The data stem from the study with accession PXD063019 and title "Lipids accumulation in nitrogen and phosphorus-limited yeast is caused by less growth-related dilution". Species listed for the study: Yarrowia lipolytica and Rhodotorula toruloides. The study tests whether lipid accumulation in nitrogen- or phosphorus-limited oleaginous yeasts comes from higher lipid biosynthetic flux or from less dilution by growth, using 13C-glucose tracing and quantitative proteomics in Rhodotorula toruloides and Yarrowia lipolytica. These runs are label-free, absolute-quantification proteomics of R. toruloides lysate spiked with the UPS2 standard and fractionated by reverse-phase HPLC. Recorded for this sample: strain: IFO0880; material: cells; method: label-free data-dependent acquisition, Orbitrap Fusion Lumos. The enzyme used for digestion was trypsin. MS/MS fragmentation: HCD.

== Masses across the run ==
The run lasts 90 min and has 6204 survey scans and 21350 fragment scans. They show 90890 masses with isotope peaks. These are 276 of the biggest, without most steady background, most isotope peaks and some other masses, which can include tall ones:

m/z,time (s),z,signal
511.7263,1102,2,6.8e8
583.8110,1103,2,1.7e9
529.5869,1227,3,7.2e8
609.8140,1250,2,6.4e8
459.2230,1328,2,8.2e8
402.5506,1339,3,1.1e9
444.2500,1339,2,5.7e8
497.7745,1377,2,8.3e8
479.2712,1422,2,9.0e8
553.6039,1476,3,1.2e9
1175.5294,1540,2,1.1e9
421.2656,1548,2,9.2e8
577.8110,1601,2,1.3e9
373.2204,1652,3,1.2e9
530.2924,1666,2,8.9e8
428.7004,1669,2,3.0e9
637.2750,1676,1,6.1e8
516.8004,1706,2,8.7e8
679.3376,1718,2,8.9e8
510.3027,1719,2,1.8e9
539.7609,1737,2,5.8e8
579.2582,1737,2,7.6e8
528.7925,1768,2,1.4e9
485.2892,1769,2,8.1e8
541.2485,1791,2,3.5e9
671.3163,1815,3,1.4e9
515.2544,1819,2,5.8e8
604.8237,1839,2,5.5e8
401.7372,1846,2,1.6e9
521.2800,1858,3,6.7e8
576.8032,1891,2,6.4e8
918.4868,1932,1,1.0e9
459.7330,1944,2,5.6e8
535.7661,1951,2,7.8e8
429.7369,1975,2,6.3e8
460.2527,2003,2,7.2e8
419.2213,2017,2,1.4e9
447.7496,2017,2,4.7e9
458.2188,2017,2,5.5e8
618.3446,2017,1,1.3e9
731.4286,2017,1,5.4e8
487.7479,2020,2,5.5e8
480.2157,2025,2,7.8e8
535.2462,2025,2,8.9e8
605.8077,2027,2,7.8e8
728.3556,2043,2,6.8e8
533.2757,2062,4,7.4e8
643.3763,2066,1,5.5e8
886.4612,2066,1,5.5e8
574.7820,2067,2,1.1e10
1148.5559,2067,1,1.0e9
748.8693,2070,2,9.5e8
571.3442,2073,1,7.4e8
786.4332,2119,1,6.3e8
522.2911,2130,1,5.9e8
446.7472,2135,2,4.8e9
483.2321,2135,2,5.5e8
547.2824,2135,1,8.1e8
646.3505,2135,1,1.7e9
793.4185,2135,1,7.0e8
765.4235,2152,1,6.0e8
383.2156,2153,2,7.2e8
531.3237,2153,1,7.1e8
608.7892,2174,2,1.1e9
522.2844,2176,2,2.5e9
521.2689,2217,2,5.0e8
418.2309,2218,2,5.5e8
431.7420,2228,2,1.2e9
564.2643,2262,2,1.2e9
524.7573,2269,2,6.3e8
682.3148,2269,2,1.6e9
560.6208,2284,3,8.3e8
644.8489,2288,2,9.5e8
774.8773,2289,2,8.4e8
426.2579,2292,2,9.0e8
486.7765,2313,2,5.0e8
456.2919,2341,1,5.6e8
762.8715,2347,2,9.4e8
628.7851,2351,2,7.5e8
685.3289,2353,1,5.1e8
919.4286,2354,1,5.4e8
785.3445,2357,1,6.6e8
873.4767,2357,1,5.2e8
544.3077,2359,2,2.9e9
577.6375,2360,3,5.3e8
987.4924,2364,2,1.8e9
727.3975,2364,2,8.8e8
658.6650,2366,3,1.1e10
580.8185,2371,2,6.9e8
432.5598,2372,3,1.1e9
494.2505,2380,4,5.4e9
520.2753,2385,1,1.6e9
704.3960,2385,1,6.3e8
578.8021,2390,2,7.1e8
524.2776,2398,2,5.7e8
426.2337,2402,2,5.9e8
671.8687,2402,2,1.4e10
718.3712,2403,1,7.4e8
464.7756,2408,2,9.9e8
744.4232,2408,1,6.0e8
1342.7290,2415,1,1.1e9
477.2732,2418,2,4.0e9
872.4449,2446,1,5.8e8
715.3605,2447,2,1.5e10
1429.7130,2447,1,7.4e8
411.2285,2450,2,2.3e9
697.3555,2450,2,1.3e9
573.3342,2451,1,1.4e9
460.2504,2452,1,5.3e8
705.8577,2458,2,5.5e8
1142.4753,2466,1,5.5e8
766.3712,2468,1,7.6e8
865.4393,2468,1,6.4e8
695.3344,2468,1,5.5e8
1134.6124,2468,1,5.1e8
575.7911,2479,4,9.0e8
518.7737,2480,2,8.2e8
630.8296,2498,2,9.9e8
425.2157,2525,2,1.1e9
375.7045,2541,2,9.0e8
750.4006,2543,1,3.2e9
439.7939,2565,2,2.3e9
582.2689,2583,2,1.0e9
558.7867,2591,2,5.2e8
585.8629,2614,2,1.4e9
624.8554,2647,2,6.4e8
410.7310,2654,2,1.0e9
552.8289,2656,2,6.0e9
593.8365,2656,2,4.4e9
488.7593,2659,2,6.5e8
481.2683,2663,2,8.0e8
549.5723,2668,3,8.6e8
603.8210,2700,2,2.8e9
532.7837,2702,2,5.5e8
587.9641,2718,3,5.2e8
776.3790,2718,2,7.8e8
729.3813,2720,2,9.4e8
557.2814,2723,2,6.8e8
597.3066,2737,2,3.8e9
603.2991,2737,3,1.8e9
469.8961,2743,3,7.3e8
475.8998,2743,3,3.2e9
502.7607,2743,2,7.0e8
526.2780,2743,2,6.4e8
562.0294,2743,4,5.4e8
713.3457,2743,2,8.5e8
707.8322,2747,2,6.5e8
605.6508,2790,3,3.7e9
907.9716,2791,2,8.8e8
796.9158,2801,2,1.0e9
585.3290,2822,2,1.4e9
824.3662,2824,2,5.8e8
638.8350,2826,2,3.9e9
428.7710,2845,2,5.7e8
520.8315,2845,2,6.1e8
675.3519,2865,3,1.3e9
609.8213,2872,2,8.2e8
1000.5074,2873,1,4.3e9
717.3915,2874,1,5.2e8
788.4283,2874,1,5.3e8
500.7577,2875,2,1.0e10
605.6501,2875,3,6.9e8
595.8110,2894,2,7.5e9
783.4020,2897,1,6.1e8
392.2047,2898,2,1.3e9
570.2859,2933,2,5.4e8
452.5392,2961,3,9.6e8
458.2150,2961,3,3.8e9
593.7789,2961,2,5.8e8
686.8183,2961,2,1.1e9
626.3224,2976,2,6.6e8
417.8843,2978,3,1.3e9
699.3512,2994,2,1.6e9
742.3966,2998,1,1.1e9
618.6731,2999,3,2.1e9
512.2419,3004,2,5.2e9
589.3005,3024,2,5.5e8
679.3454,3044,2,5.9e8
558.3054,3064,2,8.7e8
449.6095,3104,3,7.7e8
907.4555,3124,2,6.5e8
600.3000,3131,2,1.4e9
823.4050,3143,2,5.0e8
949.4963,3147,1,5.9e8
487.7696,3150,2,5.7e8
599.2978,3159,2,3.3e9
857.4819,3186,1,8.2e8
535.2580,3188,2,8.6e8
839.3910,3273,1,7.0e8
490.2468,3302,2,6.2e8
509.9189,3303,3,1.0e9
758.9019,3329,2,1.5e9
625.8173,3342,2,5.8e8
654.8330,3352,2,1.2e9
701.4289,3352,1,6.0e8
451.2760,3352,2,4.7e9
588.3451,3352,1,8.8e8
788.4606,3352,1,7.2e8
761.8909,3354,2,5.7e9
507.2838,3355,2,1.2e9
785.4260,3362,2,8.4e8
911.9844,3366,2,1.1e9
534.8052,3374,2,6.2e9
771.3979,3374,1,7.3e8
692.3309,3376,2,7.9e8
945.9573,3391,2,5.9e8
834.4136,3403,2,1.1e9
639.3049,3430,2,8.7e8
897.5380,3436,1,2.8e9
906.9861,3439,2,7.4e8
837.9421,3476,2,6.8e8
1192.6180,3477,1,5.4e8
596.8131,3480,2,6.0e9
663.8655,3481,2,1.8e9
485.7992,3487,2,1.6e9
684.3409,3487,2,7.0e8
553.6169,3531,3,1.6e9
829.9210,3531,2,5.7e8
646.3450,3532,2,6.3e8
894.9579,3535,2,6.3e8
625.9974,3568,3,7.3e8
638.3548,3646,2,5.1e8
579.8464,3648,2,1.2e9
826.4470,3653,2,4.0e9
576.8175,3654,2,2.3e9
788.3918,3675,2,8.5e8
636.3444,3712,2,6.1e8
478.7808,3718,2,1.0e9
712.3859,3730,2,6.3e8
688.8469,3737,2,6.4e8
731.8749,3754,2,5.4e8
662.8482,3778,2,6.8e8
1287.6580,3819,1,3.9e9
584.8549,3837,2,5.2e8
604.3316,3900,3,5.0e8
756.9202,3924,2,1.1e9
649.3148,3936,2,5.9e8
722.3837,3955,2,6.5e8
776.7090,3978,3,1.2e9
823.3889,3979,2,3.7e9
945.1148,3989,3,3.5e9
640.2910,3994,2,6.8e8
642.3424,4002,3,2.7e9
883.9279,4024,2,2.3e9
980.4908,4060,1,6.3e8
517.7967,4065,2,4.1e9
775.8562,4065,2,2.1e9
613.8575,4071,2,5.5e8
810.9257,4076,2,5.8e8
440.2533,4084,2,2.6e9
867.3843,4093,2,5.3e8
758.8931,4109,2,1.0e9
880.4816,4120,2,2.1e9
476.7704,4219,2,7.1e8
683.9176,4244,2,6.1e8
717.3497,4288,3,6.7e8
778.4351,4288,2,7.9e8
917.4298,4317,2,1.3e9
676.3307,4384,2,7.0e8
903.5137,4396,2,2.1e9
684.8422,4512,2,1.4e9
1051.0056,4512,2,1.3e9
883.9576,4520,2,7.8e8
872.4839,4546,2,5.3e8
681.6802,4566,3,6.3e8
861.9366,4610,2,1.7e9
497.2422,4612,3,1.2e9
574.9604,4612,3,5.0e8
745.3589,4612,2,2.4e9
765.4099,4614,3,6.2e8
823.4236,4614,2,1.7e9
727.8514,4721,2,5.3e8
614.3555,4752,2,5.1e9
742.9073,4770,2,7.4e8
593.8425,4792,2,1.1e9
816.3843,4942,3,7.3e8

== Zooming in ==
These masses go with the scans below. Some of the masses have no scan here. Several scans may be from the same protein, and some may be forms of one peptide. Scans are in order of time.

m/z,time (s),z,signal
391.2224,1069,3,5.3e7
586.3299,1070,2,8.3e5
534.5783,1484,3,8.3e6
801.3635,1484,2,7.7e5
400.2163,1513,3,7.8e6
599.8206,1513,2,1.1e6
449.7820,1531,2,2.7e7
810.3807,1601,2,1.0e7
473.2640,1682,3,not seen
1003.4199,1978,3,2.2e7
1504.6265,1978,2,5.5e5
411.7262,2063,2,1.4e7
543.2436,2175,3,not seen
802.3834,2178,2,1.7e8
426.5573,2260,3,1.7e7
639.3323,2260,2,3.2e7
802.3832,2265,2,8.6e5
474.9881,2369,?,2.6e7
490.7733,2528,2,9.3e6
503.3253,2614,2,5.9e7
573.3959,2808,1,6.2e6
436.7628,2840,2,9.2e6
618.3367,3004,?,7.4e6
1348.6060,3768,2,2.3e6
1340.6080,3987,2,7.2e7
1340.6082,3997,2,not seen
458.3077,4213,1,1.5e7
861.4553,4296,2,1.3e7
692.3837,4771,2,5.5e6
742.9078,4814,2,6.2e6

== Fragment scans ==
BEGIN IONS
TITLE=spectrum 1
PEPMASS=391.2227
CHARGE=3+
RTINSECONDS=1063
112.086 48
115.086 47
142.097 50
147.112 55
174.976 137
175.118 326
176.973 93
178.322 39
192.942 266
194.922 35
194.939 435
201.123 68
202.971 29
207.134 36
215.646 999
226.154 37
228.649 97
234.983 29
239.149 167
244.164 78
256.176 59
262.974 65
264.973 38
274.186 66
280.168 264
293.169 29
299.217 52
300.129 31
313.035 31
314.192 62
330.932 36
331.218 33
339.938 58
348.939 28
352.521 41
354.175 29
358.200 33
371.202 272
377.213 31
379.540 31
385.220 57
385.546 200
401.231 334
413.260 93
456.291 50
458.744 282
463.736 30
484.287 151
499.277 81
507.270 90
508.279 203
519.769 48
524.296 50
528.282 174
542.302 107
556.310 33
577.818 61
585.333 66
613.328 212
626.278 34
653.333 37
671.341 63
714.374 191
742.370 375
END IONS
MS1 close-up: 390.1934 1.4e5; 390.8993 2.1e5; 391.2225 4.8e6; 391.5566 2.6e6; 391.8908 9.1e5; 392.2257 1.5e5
Best match: VRDIEEVRR
Confidence: probable
Competing matches: none
Source protein: Aspartate/glutamate/uridylate kinase (FGENESH: predicted gene_7.81, A0A0K3CH36)
Annotation: 112.086 (R-NH3 immonium) | 175.118 (y1) | 207.134 (y3-NH3(2+)) | 215.646 (y3(2+)) | 239.149 (b2-NH3) | 256.176 (b2) | 280.168 (y4(2+)) | 314.192 (y2-NH3) | 331.218 (y2) | 354.175 (b3-NH3) | 358.200 (y8(3+)) | 371.202 (b3) | 385.220 (prec-H2O(3+)) | 385.546 (prec-NH3(3+)) | 401.231 (y6(2+)) | 413.260 (y3-NH3) | 456.291 (a4) | 458.744 (y7(2+)) | 484.287 (b4) | 499.277 (b8(2+)) | 528.282 (y8-NH3(2+)) | 542.302 (y4-NH3) | 585.333 (a5) | 613.328 (b5) | 671.341 (y5-NH3) | 714.374 (a6) | 742.370 (b6)

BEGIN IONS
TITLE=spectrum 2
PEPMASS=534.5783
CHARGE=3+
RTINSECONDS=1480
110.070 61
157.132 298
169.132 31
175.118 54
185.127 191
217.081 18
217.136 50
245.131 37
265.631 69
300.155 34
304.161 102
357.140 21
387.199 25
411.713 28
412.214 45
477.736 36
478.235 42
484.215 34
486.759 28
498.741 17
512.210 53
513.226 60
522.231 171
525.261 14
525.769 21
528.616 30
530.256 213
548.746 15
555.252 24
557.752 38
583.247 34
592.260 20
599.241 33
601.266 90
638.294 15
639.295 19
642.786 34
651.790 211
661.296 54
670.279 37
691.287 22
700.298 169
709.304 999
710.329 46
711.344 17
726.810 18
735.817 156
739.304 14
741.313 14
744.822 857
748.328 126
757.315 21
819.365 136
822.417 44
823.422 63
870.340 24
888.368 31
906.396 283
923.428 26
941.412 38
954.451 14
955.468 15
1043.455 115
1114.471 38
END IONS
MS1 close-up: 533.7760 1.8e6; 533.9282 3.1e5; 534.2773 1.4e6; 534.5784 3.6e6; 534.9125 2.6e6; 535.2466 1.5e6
Best match: LADTSAHSASMPEER
Confidence: secure
Competing matches: none
Source protein: BY PROTMAP: gi|342319468|gb|EGU11416.1| Anaphase promoting complex subunit 1 [Rhodotorula glutinis ATCC 204091] (FGENESH: predicted gene_13.71, A0A0K3CPK3)
Annotation: 110.070 (H immonium) | 157.132 (a2) | 175.118 (y1) | 185.127 (b2) | 217.081 (int DT) | 265.631 (y4(2+)) | 300.155 (b3) | 304.161 (y2) | 513.226 (y4-NH3) | 522.231 (y9(2+)) | 530.256 (y4) | 548.746 (y10-H2O(2+)) | 557.752 (y10(2+)) | 592.260 (y11-H2O(2+)) | 601.266 (y11(2+)) | 642.786 (y12-H2O(2+)) | 651.790 (y12(2+)) | 661.296 (y5) | 700.298 (y13-H2O(2+)) | 709.304 (y13(2+)) | 735.817 (y14-H2O(2+)) | 744.822 (y14(2+)) | 748.328 (y6) | 819.365 (y7) | 906.396 (y8) | 923.428 (b10-H2O) | 1043.455 (y9)

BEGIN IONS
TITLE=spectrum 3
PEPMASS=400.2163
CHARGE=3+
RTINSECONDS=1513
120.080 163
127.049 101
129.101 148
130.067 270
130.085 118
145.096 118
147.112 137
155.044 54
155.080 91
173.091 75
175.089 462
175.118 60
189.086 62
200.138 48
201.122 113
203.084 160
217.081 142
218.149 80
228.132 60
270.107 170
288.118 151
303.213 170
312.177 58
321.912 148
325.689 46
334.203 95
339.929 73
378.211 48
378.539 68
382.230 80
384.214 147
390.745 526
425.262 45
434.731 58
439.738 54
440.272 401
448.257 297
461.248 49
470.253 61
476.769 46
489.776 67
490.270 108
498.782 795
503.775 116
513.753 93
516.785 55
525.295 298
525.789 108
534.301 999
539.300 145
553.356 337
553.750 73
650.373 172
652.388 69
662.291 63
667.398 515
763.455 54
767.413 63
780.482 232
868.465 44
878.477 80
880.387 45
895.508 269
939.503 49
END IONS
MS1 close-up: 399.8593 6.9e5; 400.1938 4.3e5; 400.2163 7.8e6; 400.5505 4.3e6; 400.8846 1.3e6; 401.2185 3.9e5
Best match: MATDLNLHRK
Confidence: secure
Competing matches: none
Source protein: Fungal specific transcription factor domain-domain containing protein (FGENESH: predicted gene_11.131, A0A0K3CJF2)
Annotation: 129.101 (y1-H2O) | 130.085 (y1-NH3) | 145.096 (int AT-CO) | 147.112 (y1) | 155.080 (int AT-H2O) | 173.091 (int AT) | 175.089 (a2) | 189.086 (int TD-CO) | 200.138 (int LN-CO) | 203.084 (b2) | 217.081 (int TD) | 228.132 (int LN) | 270.107 (int ATD-H2O) | 288.118 (int ATD) | 303.213 (y2) | 325.689 (y5-NH3(2+)) | 334.203 (y5(2+)) | 382.230 (y6-NH3(2+)) | 390.745 (y6(2+)) | 440.272 (y3) | 448.257 (y7(2+)) | 489.776 (y8-H2O(2+)) | 490.270 (y8-NH3(2+)) | 498.782 (y8(2+)) | 525.295 (y9-H2O(2+)) | 525.789 (y9-NH3(2+)) | 534.301 (y9(2+)) | 553.356 (y4) | 650.373 (y5-NH3) | 667.398 (y5) | 763.455 (y6-NH3) | 780.482 (y6) | 878.477 (y7-NH3) | 895.508 (y7)

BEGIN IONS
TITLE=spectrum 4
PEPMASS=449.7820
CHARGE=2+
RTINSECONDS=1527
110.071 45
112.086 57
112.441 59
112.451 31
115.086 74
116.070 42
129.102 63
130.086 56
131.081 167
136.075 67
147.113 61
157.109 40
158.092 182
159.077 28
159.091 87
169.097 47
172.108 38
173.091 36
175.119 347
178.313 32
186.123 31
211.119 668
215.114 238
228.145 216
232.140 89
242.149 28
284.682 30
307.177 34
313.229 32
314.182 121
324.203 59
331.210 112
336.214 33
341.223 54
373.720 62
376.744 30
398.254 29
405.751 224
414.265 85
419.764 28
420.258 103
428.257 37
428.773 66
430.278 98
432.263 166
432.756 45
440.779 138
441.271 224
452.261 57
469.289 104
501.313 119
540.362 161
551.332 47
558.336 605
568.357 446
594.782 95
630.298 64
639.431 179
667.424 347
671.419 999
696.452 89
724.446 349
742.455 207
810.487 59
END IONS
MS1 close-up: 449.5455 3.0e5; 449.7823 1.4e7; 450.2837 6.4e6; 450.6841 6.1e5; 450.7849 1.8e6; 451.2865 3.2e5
Best match: ARLGAVVGR
Confidence: secure
Competing matches: none
Source protein: 60S ribosomal protein L8 (RHTO0S_09e06436g, A0A061B9L5)
Annotation: 112.086 (R-NH3 immonium) | 157.109 (y1-H2O) | 158.092 (y1-NH3) | 175.119 (y1) | 211.119 (b2-NH3) | 215.114 (y2-NH3) | 228.145 (b2) | 232.140 (y2) | 242.149 (int LGA) | 284.682 (b6(2+)) | 314.182 (y3-NH3) | 324.203 (b3-NH3) | 331.210 (y3) | 336.214 (y7(2+)) | 398.254 (b4) | 405.751 (y8-NH3(2+)) | 414.265 (y8(2+)) | 430.278 (y4) | 440.779 (prec-H2O(2+)) | 441.271 (prec-NH3(2+)) | 452.261 (b5-NH3) | 469.289 (b5) | 501.313 (y5) | 540.362 (a6) | 551.332 (b6-NH3) | 558.336 (y6) | 568.357 (b6) | 639.431 (a7) | 667.424 (b7) | 671.419 (y7) | 696.452 (a8) | 724.446 (b8) | 810.487 (y8-NH3)

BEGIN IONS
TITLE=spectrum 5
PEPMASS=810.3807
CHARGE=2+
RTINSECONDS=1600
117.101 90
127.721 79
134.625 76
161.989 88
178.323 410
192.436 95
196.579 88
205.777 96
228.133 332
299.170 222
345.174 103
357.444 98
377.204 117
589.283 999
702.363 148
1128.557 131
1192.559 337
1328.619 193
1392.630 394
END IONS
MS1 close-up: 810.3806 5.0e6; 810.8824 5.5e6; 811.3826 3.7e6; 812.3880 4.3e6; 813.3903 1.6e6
Best match: VQAESQQM(+15.99)IPDTEK
Confidence: secure
Competing matches: none
Source protein: Tubulin-specific chaperone A (FGENESH: predicted gene_10.319, A0A0K3CQY8)
Annotation: 228.133 (b2) | 299.170 (b3) | 377.204 (y3) | 589.283 (y5) | 702.363 (y6) | 1128.557 (b10) | 1192.559 (y10) | 1392.630 (y12)

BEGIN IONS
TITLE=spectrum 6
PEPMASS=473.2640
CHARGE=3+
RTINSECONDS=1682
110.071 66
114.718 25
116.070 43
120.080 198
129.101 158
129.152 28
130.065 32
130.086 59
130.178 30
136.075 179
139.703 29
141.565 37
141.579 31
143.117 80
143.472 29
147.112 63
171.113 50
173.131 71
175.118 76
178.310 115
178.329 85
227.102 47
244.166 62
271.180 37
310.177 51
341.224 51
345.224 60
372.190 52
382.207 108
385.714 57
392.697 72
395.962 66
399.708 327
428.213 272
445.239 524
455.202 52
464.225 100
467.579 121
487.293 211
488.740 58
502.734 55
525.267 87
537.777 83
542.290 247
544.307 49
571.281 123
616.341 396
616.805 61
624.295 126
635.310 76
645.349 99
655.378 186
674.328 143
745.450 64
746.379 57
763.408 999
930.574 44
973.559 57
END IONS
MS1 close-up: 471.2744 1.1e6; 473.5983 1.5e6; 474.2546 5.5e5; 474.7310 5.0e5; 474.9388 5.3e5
Best match: KTTNPLFESRPK
Confidence: secure
Competing matches: none
Source protein: 60S ribosomal protein L8 (RHTO0S_09e06436g, A0A061B9L5)
Annotation: 120.080 (F immonium) | 129.101 (y1-H2O) | 130.086 (y1-NH3) | 147.112 (y1) | 244.166 (y2) | 382.207 (y6(2+)) | 428.213 (b4-NH3) | 445.239 (b4) | 487.293 (y4) | 525.267 (b5-NH3) | 542.290 (b5) | 544.307 (y9(2+)) | 616.341 (y5) | 645.349 (y11(2+)) | 655.378 (b6) | 746.379 (y6-NH3) | 763.408 (y6) | 973.559 (y8)

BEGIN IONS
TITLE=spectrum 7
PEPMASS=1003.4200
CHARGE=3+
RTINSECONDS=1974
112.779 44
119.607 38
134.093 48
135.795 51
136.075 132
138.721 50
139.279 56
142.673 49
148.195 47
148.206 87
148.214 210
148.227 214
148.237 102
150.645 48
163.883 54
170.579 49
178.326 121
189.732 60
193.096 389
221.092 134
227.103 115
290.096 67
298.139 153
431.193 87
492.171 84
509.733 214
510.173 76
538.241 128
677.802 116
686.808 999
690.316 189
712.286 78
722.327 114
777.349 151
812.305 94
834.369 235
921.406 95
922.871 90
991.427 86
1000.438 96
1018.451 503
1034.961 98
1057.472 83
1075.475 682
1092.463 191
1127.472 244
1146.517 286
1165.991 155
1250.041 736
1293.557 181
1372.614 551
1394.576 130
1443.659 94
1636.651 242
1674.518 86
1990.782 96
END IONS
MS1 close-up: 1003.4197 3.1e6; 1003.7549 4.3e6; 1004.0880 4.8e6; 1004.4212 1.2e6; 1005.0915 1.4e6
Best match: GYSDSPAFDSHQGSEAPEAGPSGSGSGGGGGNK
Confidence: secure
Competing matches: none
Source protein: Fungal specific transcription factor domain-domain containing protein (FGENESH: predicted gene_11.131, A0A0K3CJF2)
Annotation: 136.075 (Y immonium) | 193.096 (a2) | 221.092 (b2) | 227.103 (int PE) | 290.096 (int SDS) | 298.139 (int EAP) | 431.193 (int PAFD) | 492.171 (b5-H2O) | 509.733 (y13(2+)) | 538.241 (y14(2+)) | 677.802 (y17-H2O(2+)) | 686.808 (y17(2+)) | 690.316 (y9) | 722.327 (y18(2+)) | 777.349 (y10) | 834.369 (y11) | 921.406 (y12) | 922.871 (b18-H2O(2+)) | 991.427 (y23(2+)) | 1000.438 (y13-H2O) | 1018.451 (y13) | 1034.961 (y24(2+)) | 1057.472 (y14-H2O) | 1075.475 (y14) | 1092.463 (y25(2+)) | 1146.517 (y15) | 1165.991 (y26(2+)) | 1250.041 (y28(2+)) | 1293.557 (y29(2+)) | 1372.614 (y17) | 1394.576 (y31(2+)) | 1443.659 (y18) | 1636.651 (b16) | 1990.782 (b20)

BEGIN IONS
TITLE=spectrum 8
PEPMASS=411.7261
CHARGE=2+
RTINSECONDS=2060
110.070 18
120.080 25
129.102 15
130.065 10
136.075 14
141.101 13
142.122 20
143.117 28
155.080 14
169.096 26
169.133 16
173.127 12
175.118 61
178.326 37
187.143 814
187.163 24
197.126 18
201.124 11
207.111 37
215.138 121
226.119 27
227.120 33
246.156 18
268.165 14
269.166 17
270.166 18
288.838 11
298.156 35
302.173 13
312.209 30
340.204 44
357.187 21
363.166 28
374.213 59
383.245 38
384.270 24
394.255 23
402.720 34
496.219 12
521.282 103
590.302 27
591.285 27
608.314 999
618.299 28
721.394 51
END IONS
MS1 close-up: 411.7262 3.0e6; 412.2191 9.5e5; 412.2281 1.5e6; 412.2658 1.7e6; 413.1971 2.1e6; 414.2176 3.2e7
Best match: TLSFAQR
Confidence: secure
Competing matches: none
Source protein: SGT1 protein-domain containing protein (FGENESH: predicted gene_5.151, A0A0K3CDW5)
Annotation: 120.080 (F immonium) | 173.127 (int LS-CO) | 175.118 (y1) | 187.143 (a2) | 197.126 (b2-H2O) | 201.124 (int LS) | 215.138 (b2) | 302.173 (b3) | 357.187 (y3-NH3) | 374.213 (y3) | 402.720 (prec-H2O(2+)) | 521.282 (y4) | 590.302 (y5-H2O) | 591.285 (y5-NH3) | 608.314 (y5) | 721.394 (y6)

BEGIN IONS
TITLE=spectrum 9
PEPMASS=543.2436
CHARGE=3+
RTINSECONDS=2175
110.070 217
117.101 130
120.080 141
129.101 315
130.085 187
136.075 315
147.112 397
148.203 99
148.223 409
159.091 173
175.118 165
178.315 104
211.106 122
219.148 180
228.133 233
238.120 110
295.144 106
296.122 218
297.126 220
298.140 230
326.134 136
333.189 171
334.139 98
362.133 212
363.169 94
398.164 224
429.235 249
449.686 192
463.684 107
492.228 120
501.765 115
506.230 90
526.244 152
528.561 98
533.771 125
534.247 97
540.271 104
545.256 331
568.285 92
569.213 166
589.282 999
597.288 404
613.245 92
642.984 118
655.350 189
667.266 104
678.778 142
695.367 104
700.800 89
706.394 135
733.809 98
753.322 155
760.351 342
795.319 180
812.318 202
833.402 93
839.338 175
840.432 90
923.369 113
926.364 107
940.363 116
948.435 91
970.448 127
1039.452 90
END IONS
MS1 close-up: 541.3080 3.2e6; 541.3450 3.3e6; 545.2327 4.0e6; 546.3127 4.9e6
Best match: VQAESQQMIPDTEK + an aluminium ion in place of three protons (+23.958 Da) (site open)
Confidence: probable
Competing matches: none
Source protein: Tubulin-specific chaperone A (FGENESH: predicted gene_10.319, A0A0K3CQY8)
Annotation: 129.101 (y1-H2O) | 130.085 (y1-NH3) | 147.112 (y1) | 211.106 (b2-NH3) | 228.133 (b2) | 295.144 (y5(2+)) | 492.228 (y4) | 545.256 (y9(2+)) | 589.282 (y5) | 667.266 (b6) | 700.800 (y12(2+)) | 795.319 (b7) | 833.402 (y7) | 926.364 (b8) | 1039.452 (b9)

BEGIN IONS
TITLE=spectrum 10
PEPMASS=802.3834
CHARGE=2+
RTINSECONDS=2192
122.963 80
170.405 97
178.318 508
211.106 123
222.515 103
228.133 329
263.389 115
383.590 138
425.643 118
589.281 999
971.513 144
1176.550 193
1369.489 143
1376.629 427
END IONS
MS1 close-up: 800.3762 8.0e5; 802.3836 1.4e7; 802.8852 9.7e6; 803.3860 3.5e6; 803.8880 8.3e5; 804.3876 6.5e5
Compared with scan 5, this peptide measures about 15.99 Da lighter. Recurring here: that scan's b2 and y5. Moved by the same mass: that scan's y10 to 1176.550, y12 to 1376.629.
Best match: VQAESQQMIPDTEK
Confidence: uncertain
Competing matches: none
Source protein: Tubulin-specific chaperone A (FGENESH: predicted gene_10.319, A0A0K3CQY8), if the peptide is right
Annotation: 211.106 (b2-NH3) | 228.133 (b2) | 589.281 (y5) | 1176.550 (y10) | 1376.629 (y12)

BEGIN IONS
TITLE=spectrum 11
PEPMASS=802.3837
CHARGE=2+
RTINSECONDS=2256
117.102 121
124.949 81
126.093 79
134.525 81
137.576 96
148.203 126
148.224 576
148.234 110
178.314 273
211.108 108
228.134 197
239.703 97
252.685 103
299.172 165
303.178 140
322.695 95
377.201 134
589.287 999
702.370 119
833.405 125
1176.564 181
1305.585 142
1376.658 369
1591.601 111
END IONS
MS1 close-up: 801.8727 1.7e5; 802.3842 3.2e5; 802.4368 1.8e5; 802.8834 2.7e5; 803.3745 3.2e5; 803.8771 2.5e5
Compared with scan 5, this peptide measures about 15.99 Da lighter. Recurring here: that scan's b2, b3, y3, y5 and y6. Shifted by that mass: that scan's y10 to 1176.564, y12 to 1376.658.
Best match: VQAESQQMIPDTEK
Confidence: secure
Competing matches: none
Source protein: Tubulin-specific chaperone A (FGENESH: predicted gene_10.319, A0A0K3CQY8)
Annotation: 211.108 (b2-NH3) | 228.134 (b2) | 299.172 (b3) | 377.201 (y3) | 589.287 (y5) | 702.370 (y6) | 833.405 (y7) | 1176.564 (y10) | 1305.585 (y11) | 1376.658 (y12)

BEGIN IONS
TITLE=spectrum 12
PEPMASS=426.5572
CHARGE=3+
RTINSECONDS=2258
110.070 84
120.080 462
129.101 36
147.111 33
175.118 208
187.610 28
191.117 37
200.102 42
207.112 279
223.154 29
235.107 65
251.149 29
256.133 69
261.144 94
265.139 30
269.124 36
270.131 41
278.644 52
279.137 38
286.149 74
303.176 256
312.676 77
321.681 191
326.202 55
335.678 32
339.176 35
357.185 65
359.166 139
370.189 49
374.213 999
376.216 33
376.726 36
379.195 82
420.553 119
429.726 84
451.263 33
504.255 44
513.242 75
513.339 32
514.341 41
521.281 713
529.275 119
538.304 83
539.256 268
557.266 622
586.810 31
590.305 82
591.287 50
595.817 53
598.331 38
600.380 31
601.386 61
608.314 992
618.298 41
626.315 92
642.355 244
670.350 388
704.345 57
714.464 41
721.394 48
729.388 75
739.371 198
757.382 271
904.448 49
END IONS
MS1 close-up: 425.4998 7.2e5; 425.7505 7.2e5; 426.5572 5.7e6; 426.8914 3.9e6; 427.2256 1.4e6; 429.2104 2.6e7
Compared with scan 8, this peptide measures about 455.21 Da heavier. The peaks in common include scan 8's y1, y3, y4, y5 and y6. Moved by the same mass: that scan's b2 to 670.350 (b6 here), b3 to 757.382 (b7 here).
Best match: SDRPTLSFAQR
Confidence: secure
Competing matches: none
Source protein: SGT1 protein-domain containing protein (FGENESH: predicted gene_5.151, A0A0K3CDW5)
Annotation: 120.080 (F immonium) | 175.118 (y1) | 187.610 (y3(2+)) | 200.102 (int AQ) | 207.112 (int SF-CO) | 235.107 (int SF) | 261.144 (y4(2+)) | 270.131 (b5-H2O(2+)) | 279.137 (b5(2+)) | 286.149 (y2-NH3) | 303.176 (y2) | 335.678 (b6(2+)) | 357.185 (y3-NH3) | 359.166 (b3) | 370.189 (b7-H2O(2+)) | 374.213 (y3) | 379.195 (b7(2+)) | 420.553 (prec-H2O(3+)) | 504.255 (y4-NH3) | 521.281 (y4) | 529.275 (a5) | 538.304 (y9(2+)) | 539.256 (b5-H2O) | 557.266 (b5) | 586.810 (y10-H2O(2+)) | 590.305 (y5-H2O) | 591.287 (y5-NH3) | 595.817 (y10(2+)) | 608.314 (y5) | 642.355 (a6) | 670.350 (b6) | 721.394 (y6) | 729.388 (a7) | 739.371 (b7-H2O) | 757.382 (b7) | 904.448 (b8)

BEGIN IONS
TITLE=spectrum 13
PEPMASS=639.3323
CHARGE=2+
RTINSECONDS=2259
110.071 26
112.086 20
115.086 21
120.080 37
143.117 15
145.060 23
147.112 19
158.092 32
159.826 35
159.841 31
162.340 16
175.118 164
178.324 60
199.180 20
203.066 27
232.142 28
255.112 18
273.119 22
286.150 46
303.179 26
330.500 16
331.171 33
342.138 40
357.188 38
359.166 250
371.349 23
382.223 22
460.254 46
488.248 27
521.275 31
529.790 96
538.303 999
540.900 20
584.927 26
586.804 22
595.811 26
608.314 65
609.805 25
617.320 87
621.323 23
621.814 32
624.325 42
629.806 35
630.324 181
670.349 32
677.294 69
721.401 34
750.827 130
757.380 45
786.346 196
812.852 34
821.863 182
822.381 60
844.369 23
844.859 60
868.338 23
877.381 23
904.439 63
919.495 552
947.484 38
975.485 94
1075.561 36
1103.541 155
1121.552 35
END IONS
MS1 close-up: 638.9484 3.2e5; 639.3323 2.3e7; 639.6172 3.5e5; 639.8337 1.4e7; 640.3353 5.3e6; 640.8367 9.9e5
Same neutral mass as scan 12, in a different charge state and at about the same time. Recurring here: that scan's b8, y1, y2, y4, y5, y6, y9(2+) and y10(2+).
Best match: SDRPTLSFAQR
Confidence: secure
Competing matches: none
Source protein: SGT1 protein-domain containing protein (FGENESH: predicted gene_5.151, A0A0K3CDW5)
Annotation: 112.086 (R-NH3 immonium) | 120.080 (F immonium) | 158.092 (y1-NH3) | 175.118 (y1) | 203.066 (b2) | 286.150 (y2-NH3) | 303.179 (y2) | 331.171 (a3) | 342.138 (b3-NH3) | 357.188 (y3-NH3) | 359.166 (b3) | 460.254 (y8(2+)) | 488.248 (b9(2+)) | 521.275 (y4) | 529.790 (y9-NH3(2+)) | 538.303 (y9(2+)) | 586.804 (y10-H2O(2+)) | 595.811 (y10(2+)) | 608.314 (y5) | 630.324 (prec-H2O(2+)) | 670.349 (b6) | 721.401 (y6) | 757.380 (b7) | 904.439 (b8) | 919.495 (y8) | 975.485 (b9) | 1103.541 (b10)

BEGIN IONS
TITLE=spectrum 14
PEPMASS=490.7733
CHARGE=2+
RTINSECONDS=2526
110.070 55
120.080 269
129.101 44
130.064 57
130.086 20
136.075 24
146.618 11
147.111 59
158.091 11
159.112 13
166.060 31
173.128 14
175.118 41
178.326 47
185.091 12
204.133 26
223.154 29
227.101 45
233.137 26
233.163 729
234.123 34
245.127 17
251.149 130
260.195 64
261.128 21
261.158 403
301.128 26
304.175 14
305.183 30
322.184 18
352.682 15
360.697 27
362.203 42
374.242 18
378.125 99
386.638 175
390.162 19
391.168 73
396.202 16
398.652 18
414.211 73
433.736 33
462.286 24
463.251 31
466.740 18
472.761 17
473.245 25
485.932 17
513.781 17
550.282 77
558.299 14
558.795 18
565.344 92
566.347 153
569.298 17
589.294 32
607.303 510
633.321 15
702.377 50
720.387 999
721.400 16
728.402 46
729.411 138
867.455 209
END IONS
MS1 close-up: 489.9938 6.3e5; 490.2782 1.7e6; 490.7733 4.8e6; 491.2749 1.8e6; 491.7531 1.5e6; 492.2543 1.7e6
Best match: LFLGSTGTGK
Confidence: secure
Competing matches: none
Source protein: BY PROTMAP: gi|472585379|gb|EMS22933.1| heat shock protein/chaperonin [Rhodosporidium toruloides NP11] gi|647399511|emb|CDR44349.1| RHTO0S09e02938g1_1 [Rhodosporidium toruloides] (FGENESH: predicted gene_11.224, A0A0K3CMG5)
Annotation: 120.080 (F immonium) | 129.101 (y1-H2O) | 130.086 (y1-NH3) | 147.111 (y1) | 204.133 (y2) | 233.163 (a2) | 261.158 (b2) | 305.183 (y3) | 360.697 (y8(2+)) | 362.203 (y4) | 374.242 (b3) | 463.251 (y5) | 550.282 (y6) | 589.294 (y7-H2O) | 607.303 (y7) | 702.377 (y8-H2O) | 720.387 (y8) | 867.455 (y9)

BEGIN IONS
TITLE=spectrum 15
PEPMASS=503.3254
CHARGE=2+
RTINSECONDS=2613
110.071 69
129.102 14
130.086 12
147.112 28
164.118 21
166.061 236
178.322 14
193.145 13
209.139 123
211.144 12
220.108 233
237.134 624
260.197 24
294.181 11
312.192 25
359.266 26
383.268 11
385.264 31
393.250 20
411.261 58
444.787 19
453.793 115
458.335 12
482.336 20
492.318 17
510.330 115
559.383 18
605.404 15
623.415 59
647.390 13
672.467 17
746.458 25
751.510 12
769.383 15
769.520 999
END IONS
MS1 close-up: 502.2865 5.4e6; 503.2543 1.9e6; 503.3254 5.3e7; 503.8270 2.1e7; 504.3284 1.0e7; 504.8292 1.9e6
Best match: VHPLTVVIK
Confidence: secure
Competing matches: none
Source protein: Aspartate/glutamate/uridylate kinase (FGENESH: predicted gene_7.81, A0A0K3CH36)
Annotation: 110.071 (H immonium) | 129.102 (y1-H2O) | 130.086 (y1-NH3) | 147.112 (y1) | 209.139 (a2) | 211.144 (int PL) | 237.134 (b2) | 260.197 (y2) | 294.181 (int PLT-H2O) | 312.192 (int PLT) | 359.266 (y3) | 385.264 (y7(2+)) | 411.261 (int PLTV) | 444.787 (y8-H2O(2+)) | 453.793 (y8(2+)) | 458.335 (y4) | 510.330 (int PLTVV) | 559.383 (y5) | 623.415 (int PLTVVI) | 647.390 (b6) | 672.467 (y6) | 746.458 (b7) | 751.510 (y7-H2O) | 769.520 (y7)

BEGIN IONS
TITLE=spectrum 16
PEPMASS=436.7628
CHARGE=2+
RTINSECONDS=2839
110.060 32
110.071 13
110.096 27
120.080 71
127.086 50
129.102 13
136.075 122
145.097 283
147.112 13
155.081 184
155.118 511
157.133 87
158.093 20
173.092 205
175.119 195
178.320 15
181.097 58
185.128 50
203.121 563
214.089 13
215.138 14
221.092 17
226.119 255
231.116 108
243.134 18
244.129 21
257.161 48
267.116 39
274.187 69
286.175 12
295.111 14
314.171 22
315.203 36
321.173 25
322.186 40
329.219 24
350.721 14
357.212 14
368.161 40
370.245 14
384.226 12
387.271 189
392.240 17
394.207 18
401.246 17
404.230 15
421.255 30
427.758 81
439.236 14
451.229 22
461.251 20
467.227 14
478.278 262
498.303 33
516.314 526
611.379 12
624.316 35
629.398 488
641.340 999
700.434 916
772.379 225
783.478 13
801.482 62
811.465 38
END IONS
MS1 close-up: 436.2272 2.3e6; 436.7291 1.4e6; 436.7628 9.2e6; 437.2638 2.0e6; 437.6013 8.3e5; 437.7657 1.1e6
Best match: ATALELVR
Confidence: secure
Competing matches: none
Source protein: SGT1 protein-domain containing protein (FGENESH: predicted gene_5.151, A0A0K3CDW5)
Annotation: 145.097 (a2) | 155.081 (b2-H2O) | 157.133 (int AL-CO) | 158.093 (y1-NH3) | 173.092 (b2) | 175.119 (y1) | 185.128 (int AL) | 215.138 (int LE-CO) | 226.119 (b3-H2O) | 243.134 (int LE) | 244.129 (b3) | 257.161 (y2-NH3) | 274.187 (y2) | 286.175 (int TAL) | 314.171 (int ALE) | 315.203 (y5(2+)) | 329.219 (a4) | 350.721 (y6(2+)) | 357.212 (b4) | 370.245 (y3-NH3) | 387.271 (y3) | 392.240 (y7-H2O(2+)) | 401.246 (y7(2+)) | 427.758 (prec-H2O(2+)) | 498.303 (y4-H2O) | 516.314 (y4) | 629.398 (y5) | 700.434 (y6) | 783.478 (y7-H2O) | 801.482 (y7)

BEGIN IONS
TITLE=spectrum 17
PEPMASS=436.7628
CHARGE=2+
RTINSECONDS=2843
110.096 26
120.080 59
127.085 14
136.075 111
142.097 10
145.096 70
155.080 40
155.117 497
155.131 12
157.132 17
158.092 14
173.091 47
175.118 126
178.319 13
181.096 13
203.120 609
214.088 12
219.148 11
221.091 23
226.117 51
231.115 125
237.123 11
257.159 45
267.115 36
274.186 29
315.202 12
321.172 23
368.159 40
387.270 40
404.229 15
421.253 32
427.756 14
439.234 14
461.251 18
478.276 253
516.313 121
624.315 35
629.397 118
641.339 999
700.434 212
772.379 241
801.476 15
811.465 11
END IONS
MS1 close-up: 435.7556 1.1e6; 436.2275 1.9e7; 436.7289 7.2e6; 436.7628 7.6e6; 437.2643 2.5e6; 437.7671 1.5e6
The same precursor as scan 16 and at about the same time. Shared peaks include that scan's y1, y2, y3, y4, y5, y5(2+), y6 and y7.
Best match: ATALELVR
Confidence: secure
Competing matches: none
Source protein: SGT1 protein-domain containing protein (FGENESH: predicted gene_5.151, A0A0K3CDW5)
Annotation: 145.096 (a2) | 155.080 (b2-H2O) | 158.092 (y1-NH3) | 173.091 (b2) | 175.118 (y1) | 226.117 (b3-H2O) | 257.159 (y2-NH3) | 274.186 (y2) | 315.202 (y5(2+)) | 387.270 (y3) | 427.756 (prec-H2O(2+)) | 516.313 (y4) | 629.397 (y5) | 700.434 (y6) | 801.476 (y7)

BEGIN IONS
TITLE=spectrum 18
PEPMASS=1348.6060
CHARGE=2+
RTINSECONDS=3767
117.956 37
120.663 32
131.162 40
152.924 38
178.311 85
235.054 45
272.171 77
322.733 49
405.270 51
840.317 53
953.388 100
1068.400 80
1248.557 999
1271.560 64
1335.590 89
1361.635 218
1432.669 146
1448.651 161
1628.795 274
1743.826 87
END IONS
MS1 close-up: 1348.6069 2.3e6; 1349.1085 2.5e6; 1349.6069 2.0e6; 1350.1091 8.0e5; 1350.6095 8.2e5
Best match: DSM(+15.99)ASSSTGLDPVALPYGSQNGADSPR
Confidence: probable
Competing matches: none
Source protein: RHTO0S03e10880g1_1 (RHTO0S_03e10880g, A0A061AV16)
Annotation: 272.171 (y2) | 840.317 (b9) | 953.388 (b10) | 1068.400 (b11) | 1248.557 (y12) | 1335.590 (b14) | 1361.635 (y13) | 1432.669 (y14) | 1448.651 (b15) | 1628.795 (y16) | 1743.826 (y17)

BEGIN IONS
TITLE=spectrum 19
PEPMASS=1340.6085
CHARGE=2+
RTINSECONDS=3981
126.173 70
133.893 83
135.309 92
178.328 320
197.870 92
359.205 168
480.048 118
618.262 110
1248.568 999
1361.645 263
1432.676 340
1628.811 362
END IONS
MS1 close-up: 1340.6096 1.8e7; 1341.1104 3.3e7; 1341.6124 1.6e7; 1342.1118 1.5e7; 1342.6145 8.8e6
Relative to scan 18, the neutral mass is about 15.99 Da lighter. Recurring here: scan 18's y12, y13 and y16. Moved by the same mass: that scan's b15 to 1432.676.
Best match: DSMASSSTGLDPVALPYGSQNGADSPR
Confidence: uncertain
Competing matches: none
Source protein: RHTO0S03e10880g1_1 (RHTO0S_03e10880g, A0A061AV16), if the peptide is right
Annotation: 359.205 (y3) | 1248.568 (y12) | 1361.645 (y13) | 1432.676 (b15) | 1628.811 (y16)

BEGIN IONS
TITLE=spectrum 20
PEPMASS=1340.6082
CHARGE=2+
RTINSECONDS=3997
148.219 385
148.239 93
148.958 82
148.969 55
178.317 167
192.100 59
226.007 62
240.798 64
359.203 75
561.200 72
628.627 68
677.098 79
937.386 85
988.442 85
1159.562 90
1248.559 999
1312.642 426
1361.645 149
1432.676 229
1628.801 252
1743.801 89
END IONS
Compared with scan 18, this peptide measures about 16.00 Da lighter. Shared peaks include that scan's y13, y16 and y17. Shifted by that mass: scan 18's b10 to 937.386, b15 to 1432.676.
Best match: DSMASSSTGLDPVALPYGSQNGADSPR
Confidence: probable
Competing matches: none
Source protein: RHTO0S03e10880g1_1 (RHTO0S_03e10880g, A0A061AV16)
Annotation: 359.203 (y3) | 561.200 (b6-H2O) | 937.386 (b10) | 988.442 (y10) | 1248.559 (b13) | 1361.645 (y13) | 1432.676 (b15) | 1628.801 (y16) | 1743.801 (y17)

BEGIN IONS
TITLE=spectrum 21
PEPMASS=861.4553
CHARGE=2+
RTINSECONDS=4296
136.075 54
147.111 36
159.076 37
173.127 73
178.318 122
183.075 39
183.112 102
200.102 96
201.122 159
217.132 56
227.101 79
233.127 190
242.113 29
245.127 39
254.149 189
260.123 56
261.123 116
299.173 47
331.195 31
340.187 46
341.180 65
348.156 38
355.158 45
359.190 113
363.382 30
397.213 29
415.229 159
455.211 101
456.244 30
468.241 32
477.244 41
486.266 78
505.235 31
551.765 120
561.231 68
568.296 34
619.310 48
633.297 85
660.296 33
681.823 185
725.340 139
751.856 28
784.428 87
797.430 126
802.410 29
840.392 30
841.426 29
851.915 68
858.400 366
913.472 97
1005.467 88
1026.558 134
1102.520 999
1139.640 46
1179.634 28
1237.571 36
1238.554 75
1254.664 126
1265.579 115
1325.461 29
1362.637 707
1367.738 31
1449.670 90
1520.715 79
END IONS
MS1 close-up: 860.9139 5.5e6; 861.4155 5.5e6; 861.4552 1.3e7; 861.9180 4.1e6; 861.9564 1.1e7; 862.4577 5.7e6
Best match: GAPEIDILEGQIAPNGK
Confidence: secure
Competing matches: none
Source protein: RHTO0S03e10880g1_1 (RHTO0S_03e10880g, A0A061AV16)
Annotation: 147.111 (y1) | 355.158 (b4) | 415.229 (y4) | 468.241 (b5) | 486.266 (y5) | 784.428 (y8) | 797.430 (y15(2+)) | 913.472 (y9) | 1026.558 (y10) | 1139.640 (y11) | 1254.664 (y12) | 1367.738 (y13)
Likely also present: VTASPYPFPTVC(+125.05)ADK (2+, m/z 860.91): 201.122 (b2) | 359.190 (b4) | 456.244 (b5) | 561.231 (y4) | 619.310 (b6) | 660.296 (y5) | 858.400 (y7) | 1005.467 (y8) | 1102.520 (y9) | 1265.579 (y10) | 1362.637 (y11) | 1449.670 (y12)

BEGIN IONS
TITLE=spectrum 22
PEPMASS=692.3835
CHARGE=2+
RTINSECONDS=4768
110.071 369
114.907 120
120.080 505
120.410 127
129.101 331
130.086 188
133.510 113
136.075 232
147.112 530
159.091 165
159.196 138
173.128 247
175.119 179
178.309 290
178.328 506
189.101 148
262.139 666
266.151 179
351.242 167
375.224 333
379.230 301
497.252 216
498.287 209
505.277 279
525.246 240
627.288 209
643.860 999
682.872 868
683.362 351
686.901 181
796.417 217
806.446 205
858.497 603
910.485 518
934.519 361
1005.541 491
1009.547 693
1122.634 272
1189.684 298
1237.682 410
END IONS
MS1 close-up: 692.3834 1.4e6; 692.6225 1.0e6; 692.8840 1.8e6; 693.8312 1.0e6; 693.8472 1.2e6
Best match: PPAIAQFANVLDK
Confidence: secure
Competing matches: none
Source protein: 60S ribosomal protein L8 (RHTO0S_09e06436g, A0A061B9L5)
Annotation: 120.080 (F immonium) | 129.101 (y1-H2O) | 130.086 (y1-NH3) | 147.112 (y1) | 262.139 (y2) | 266.151 (b3) | 351.242 (a4) | 375.224 (y3) | 379.230 (b4) | 643.860 (y12(2+)) | 806.446 (y7) | 910.485 (b9) | 1005.541 (y9) | 1009.547 (b10) | 1122.634 (b11) | 1237.682 (b12)

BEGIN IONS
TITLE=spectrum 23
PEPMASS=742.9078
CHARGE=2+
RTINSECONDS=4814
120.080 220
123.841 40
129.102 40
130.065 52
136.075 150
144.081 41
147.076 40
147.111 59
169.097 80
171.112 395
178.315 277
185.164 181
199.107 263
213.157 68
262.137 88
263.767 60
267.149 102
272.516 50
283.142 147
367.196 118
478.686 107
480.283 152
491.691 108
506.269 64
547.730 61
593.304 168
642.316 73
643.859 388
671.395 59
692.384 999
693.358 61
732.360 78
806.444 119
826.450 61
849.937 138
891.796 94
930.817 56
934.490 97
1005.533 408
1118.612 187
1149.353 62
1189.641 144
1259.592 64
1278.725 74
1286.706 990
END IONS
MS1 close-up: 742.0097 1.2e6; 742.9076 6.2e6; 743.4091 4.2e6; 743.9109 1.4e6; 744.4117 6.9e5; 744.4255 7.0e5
Compared with scan 22, this peptide measures about 101.05 Da heavier. Recurring here: that scan's y1, y2, y7, y9 and y12(2+). Moved by the same mass: scan 22's b3 to 367.196 (b4 here), b4 to 480.283 (b5 here).
Best match: TPPAIAQFANVLDK
Confidence: secure
Competing matches: none
Source protein: 60S ribosomal protein L8 (RHTO0S_09e06436g, A0A061B9L5)
Annotation: 120.080 (F immonium) | 129.102 (y1-H2O) | 147.111 (y1) | 169.097 (int PA) | 171.112 (a2) | 185.164 (int VL-CO) | 199.107 (b2) | 213.157 (int VL) | 262.137 (y2) | 367.196 (b4) | 480.283 (b5) | 643.859 (y12(2+)) | 692.384 (y13(2+)) | 806.444 (y7) | 826.450 (b8) | 934.490 (y8) | 1005.533 (y9) | 1118.612 (y10) | 1189.641 (y11) | 1286.706 (y12)

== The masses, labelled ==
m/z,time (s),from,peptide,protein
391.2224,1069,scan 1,VRDIEEVRR,Aspartate/glutamate/uridylate kinase (A0A0K3CH36)
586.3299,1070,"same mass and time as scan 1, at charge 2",VRDIEEVRR,Aspartate/glutamate/uridylate kinase (A0A0K3CH36)
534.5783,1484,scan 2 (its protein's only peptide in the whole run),LADTSAHSASMPEER,BY PROTMAP: gi|342319468|gb|EGU11416.1| Anaphase promoting complex subunit 1 [Rhodotorula glutinis ATCC 204091] (A0A0K3CPK3) (rests on one peptide)
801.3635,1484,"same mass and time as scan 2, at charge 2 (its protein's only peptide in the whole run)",LADTSAHSASMPEER,BY PROTMAP: gi|342319468|gb|EGU11416.1| Anaphase promoting complex subunit 1 [Rhodotorula glutinis ATCC 204091] (A0A0K3CPK3) (rests on one peptide)
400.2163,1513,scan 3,MATDLNLHRK,Fungal specific transcription factor domain-domain containing protein (A0A0K3CJF2)
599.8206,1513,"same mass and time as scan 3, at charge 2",MATDLNLHRK,Fungal specific transcription factor domain-domain containing protein (A0A0K3CJF2)
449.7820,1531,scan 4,ARLGAVVGR,60S ribosomal protein L8 (A0A061B9L5)
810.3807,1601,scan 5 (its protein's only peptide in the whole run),VQAESQQM(+15.99)IPDTEK,Tubulin-specific chaperone A (A0A0K3CQY8) (rests on one peptide)
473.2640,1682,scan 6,KTTNPLFESRPK,60S ribosomal protein L8 (A0A061B9L5)
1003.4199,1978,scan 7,GYSDSPAFDSHQGSEAPEAGPSGSGSGGGGGNK,Fungal specific transcription factor domain-domain containing protein (A0A0K3CJF2)
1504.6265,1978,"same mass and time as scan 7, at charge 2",GYSDSPAFDSHQGSEAPEAGPSGSGSGGGGGNK,Fungal specific transcription factor domain-domain containing protein (A0A0K3CJF2)
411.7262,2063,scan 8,TLSFAQR,SGT1 protein-domain containing protein (A0A0K3CDW5)
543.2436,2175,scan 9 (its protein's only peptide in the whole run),VQAESQQMIPDTEK + an aluminium ion in place of three protons (+23.958 Da) (site open),Tubulin-specific chaperone A (A0A0K3CQY8) (rests on one peptide)
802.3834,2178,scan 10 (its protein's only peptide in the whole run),VQAESQQMIPDTEK (uncertain),"Tubulin-specific chaperone A (A0A0K3CQY8), if the peptide is right (rests on one peptide)"
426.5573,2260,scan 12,SDRPTLSFAQR,SGT1 protein-domain containing protein (A0A0K3CDW5)
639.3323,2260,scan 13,SDRPTLSFAQR,SGT1 protein-domain containing protein (A0A0K3CDW5)
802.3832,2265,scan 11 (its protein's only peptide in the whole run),VQAESQQMIPDTEK,Tubulin-specific chaperone A (A0A0K3CQY8) (rests on one peptide)
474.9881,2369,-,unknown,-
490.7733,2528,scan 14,LFLGSTGTGK,BY PROTMAP: gi|472585379|gb|EMS22933.1| heat shock protein/chaperonin [Rhodosporidium toruloides NP11] gi|647399511|emb|CDR44349.1| RHTO0S09e02938g1_1 [Rhodosporidium toruloides] (A0A0K3CMG5)
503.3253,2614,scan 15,VHPLTVVIK,Aspartate/glutamate/uridylate kinase (A0A0K3CH36)
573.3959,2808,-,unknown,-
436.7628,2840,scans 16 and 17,ATALELVR,SGT1 protein-domain containing protein (A0A0K3CDW5)
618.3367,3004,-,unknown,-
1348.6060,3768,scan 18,DSM(+15.99)ASSSTGLDPVALPYGSQNGADSPR,RHTO0S03e10880g1_1 (A0A061AV16)
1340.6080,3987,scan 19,DSMASSSTGLDPVALPYGSQNGADSPR (uncertain),"RHTO0S03e10880g1_1 (A0A061AV16), if the peptide is right"
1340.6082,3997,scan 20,DSMASSSTGLDPVALPYGSQNGADSPR,RHTO0S03e10880g1_1 (A0A061AV16)
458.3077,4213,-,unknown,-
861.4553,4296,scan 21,GAPEIDILEGQIAPNGK,RHTO0S03e10880g1_1 (A0A061AV16)
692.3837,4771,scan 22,PPAIAQFANVLDK,60S ribosomal protein L8 (A0A061B9L5)
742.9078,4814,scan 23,TPPAIAQFANVLDK,60S ribosomal protein L8 (A0A061B9L5)

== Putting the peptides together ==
- Scans 1 and 15: 2 peptides of Aspartate/glutamate/uridylate kinase (FGENESH: predicted gene_7.81, A0A0K3CH36). These scans cover residues 2-10 and 201-209 of its 508 residues.
- Scans 3 and 7: 2 peptides of Fungal specific transcription factor domain-domain containing protein (FGENESH: predicted gene_11.131, A0A0K3CJF2). These scans cover residues 43-75 and 633-642 of its 1159 residues.
- Scans 4, 6, 22 and 23: 4 peptides of 60S ribosomal protein L8 (RHTO0S_09e06436g, A0A061B9L5). These scans cover residues 19-30, 69-82 and 182-190 of its 262 residues.
- Scans 8, 12, 13, 16 and 17: 3 peptides of SGT1 protein-domain containing protein (FGENESH: predicted gene_5.151, A0A0K3CDW5). These scans cover residues 179-186 and 412-422 of its 893 residues.
- Scans 18, 20 and 21: 2 peptides of RHTO0S03e10880g1_1 (RHTO0S_03e10880g, A0A061AV16). These scans cover residues 94-120 and 468-484 of its 675 residues. Scan 19 may belong here too.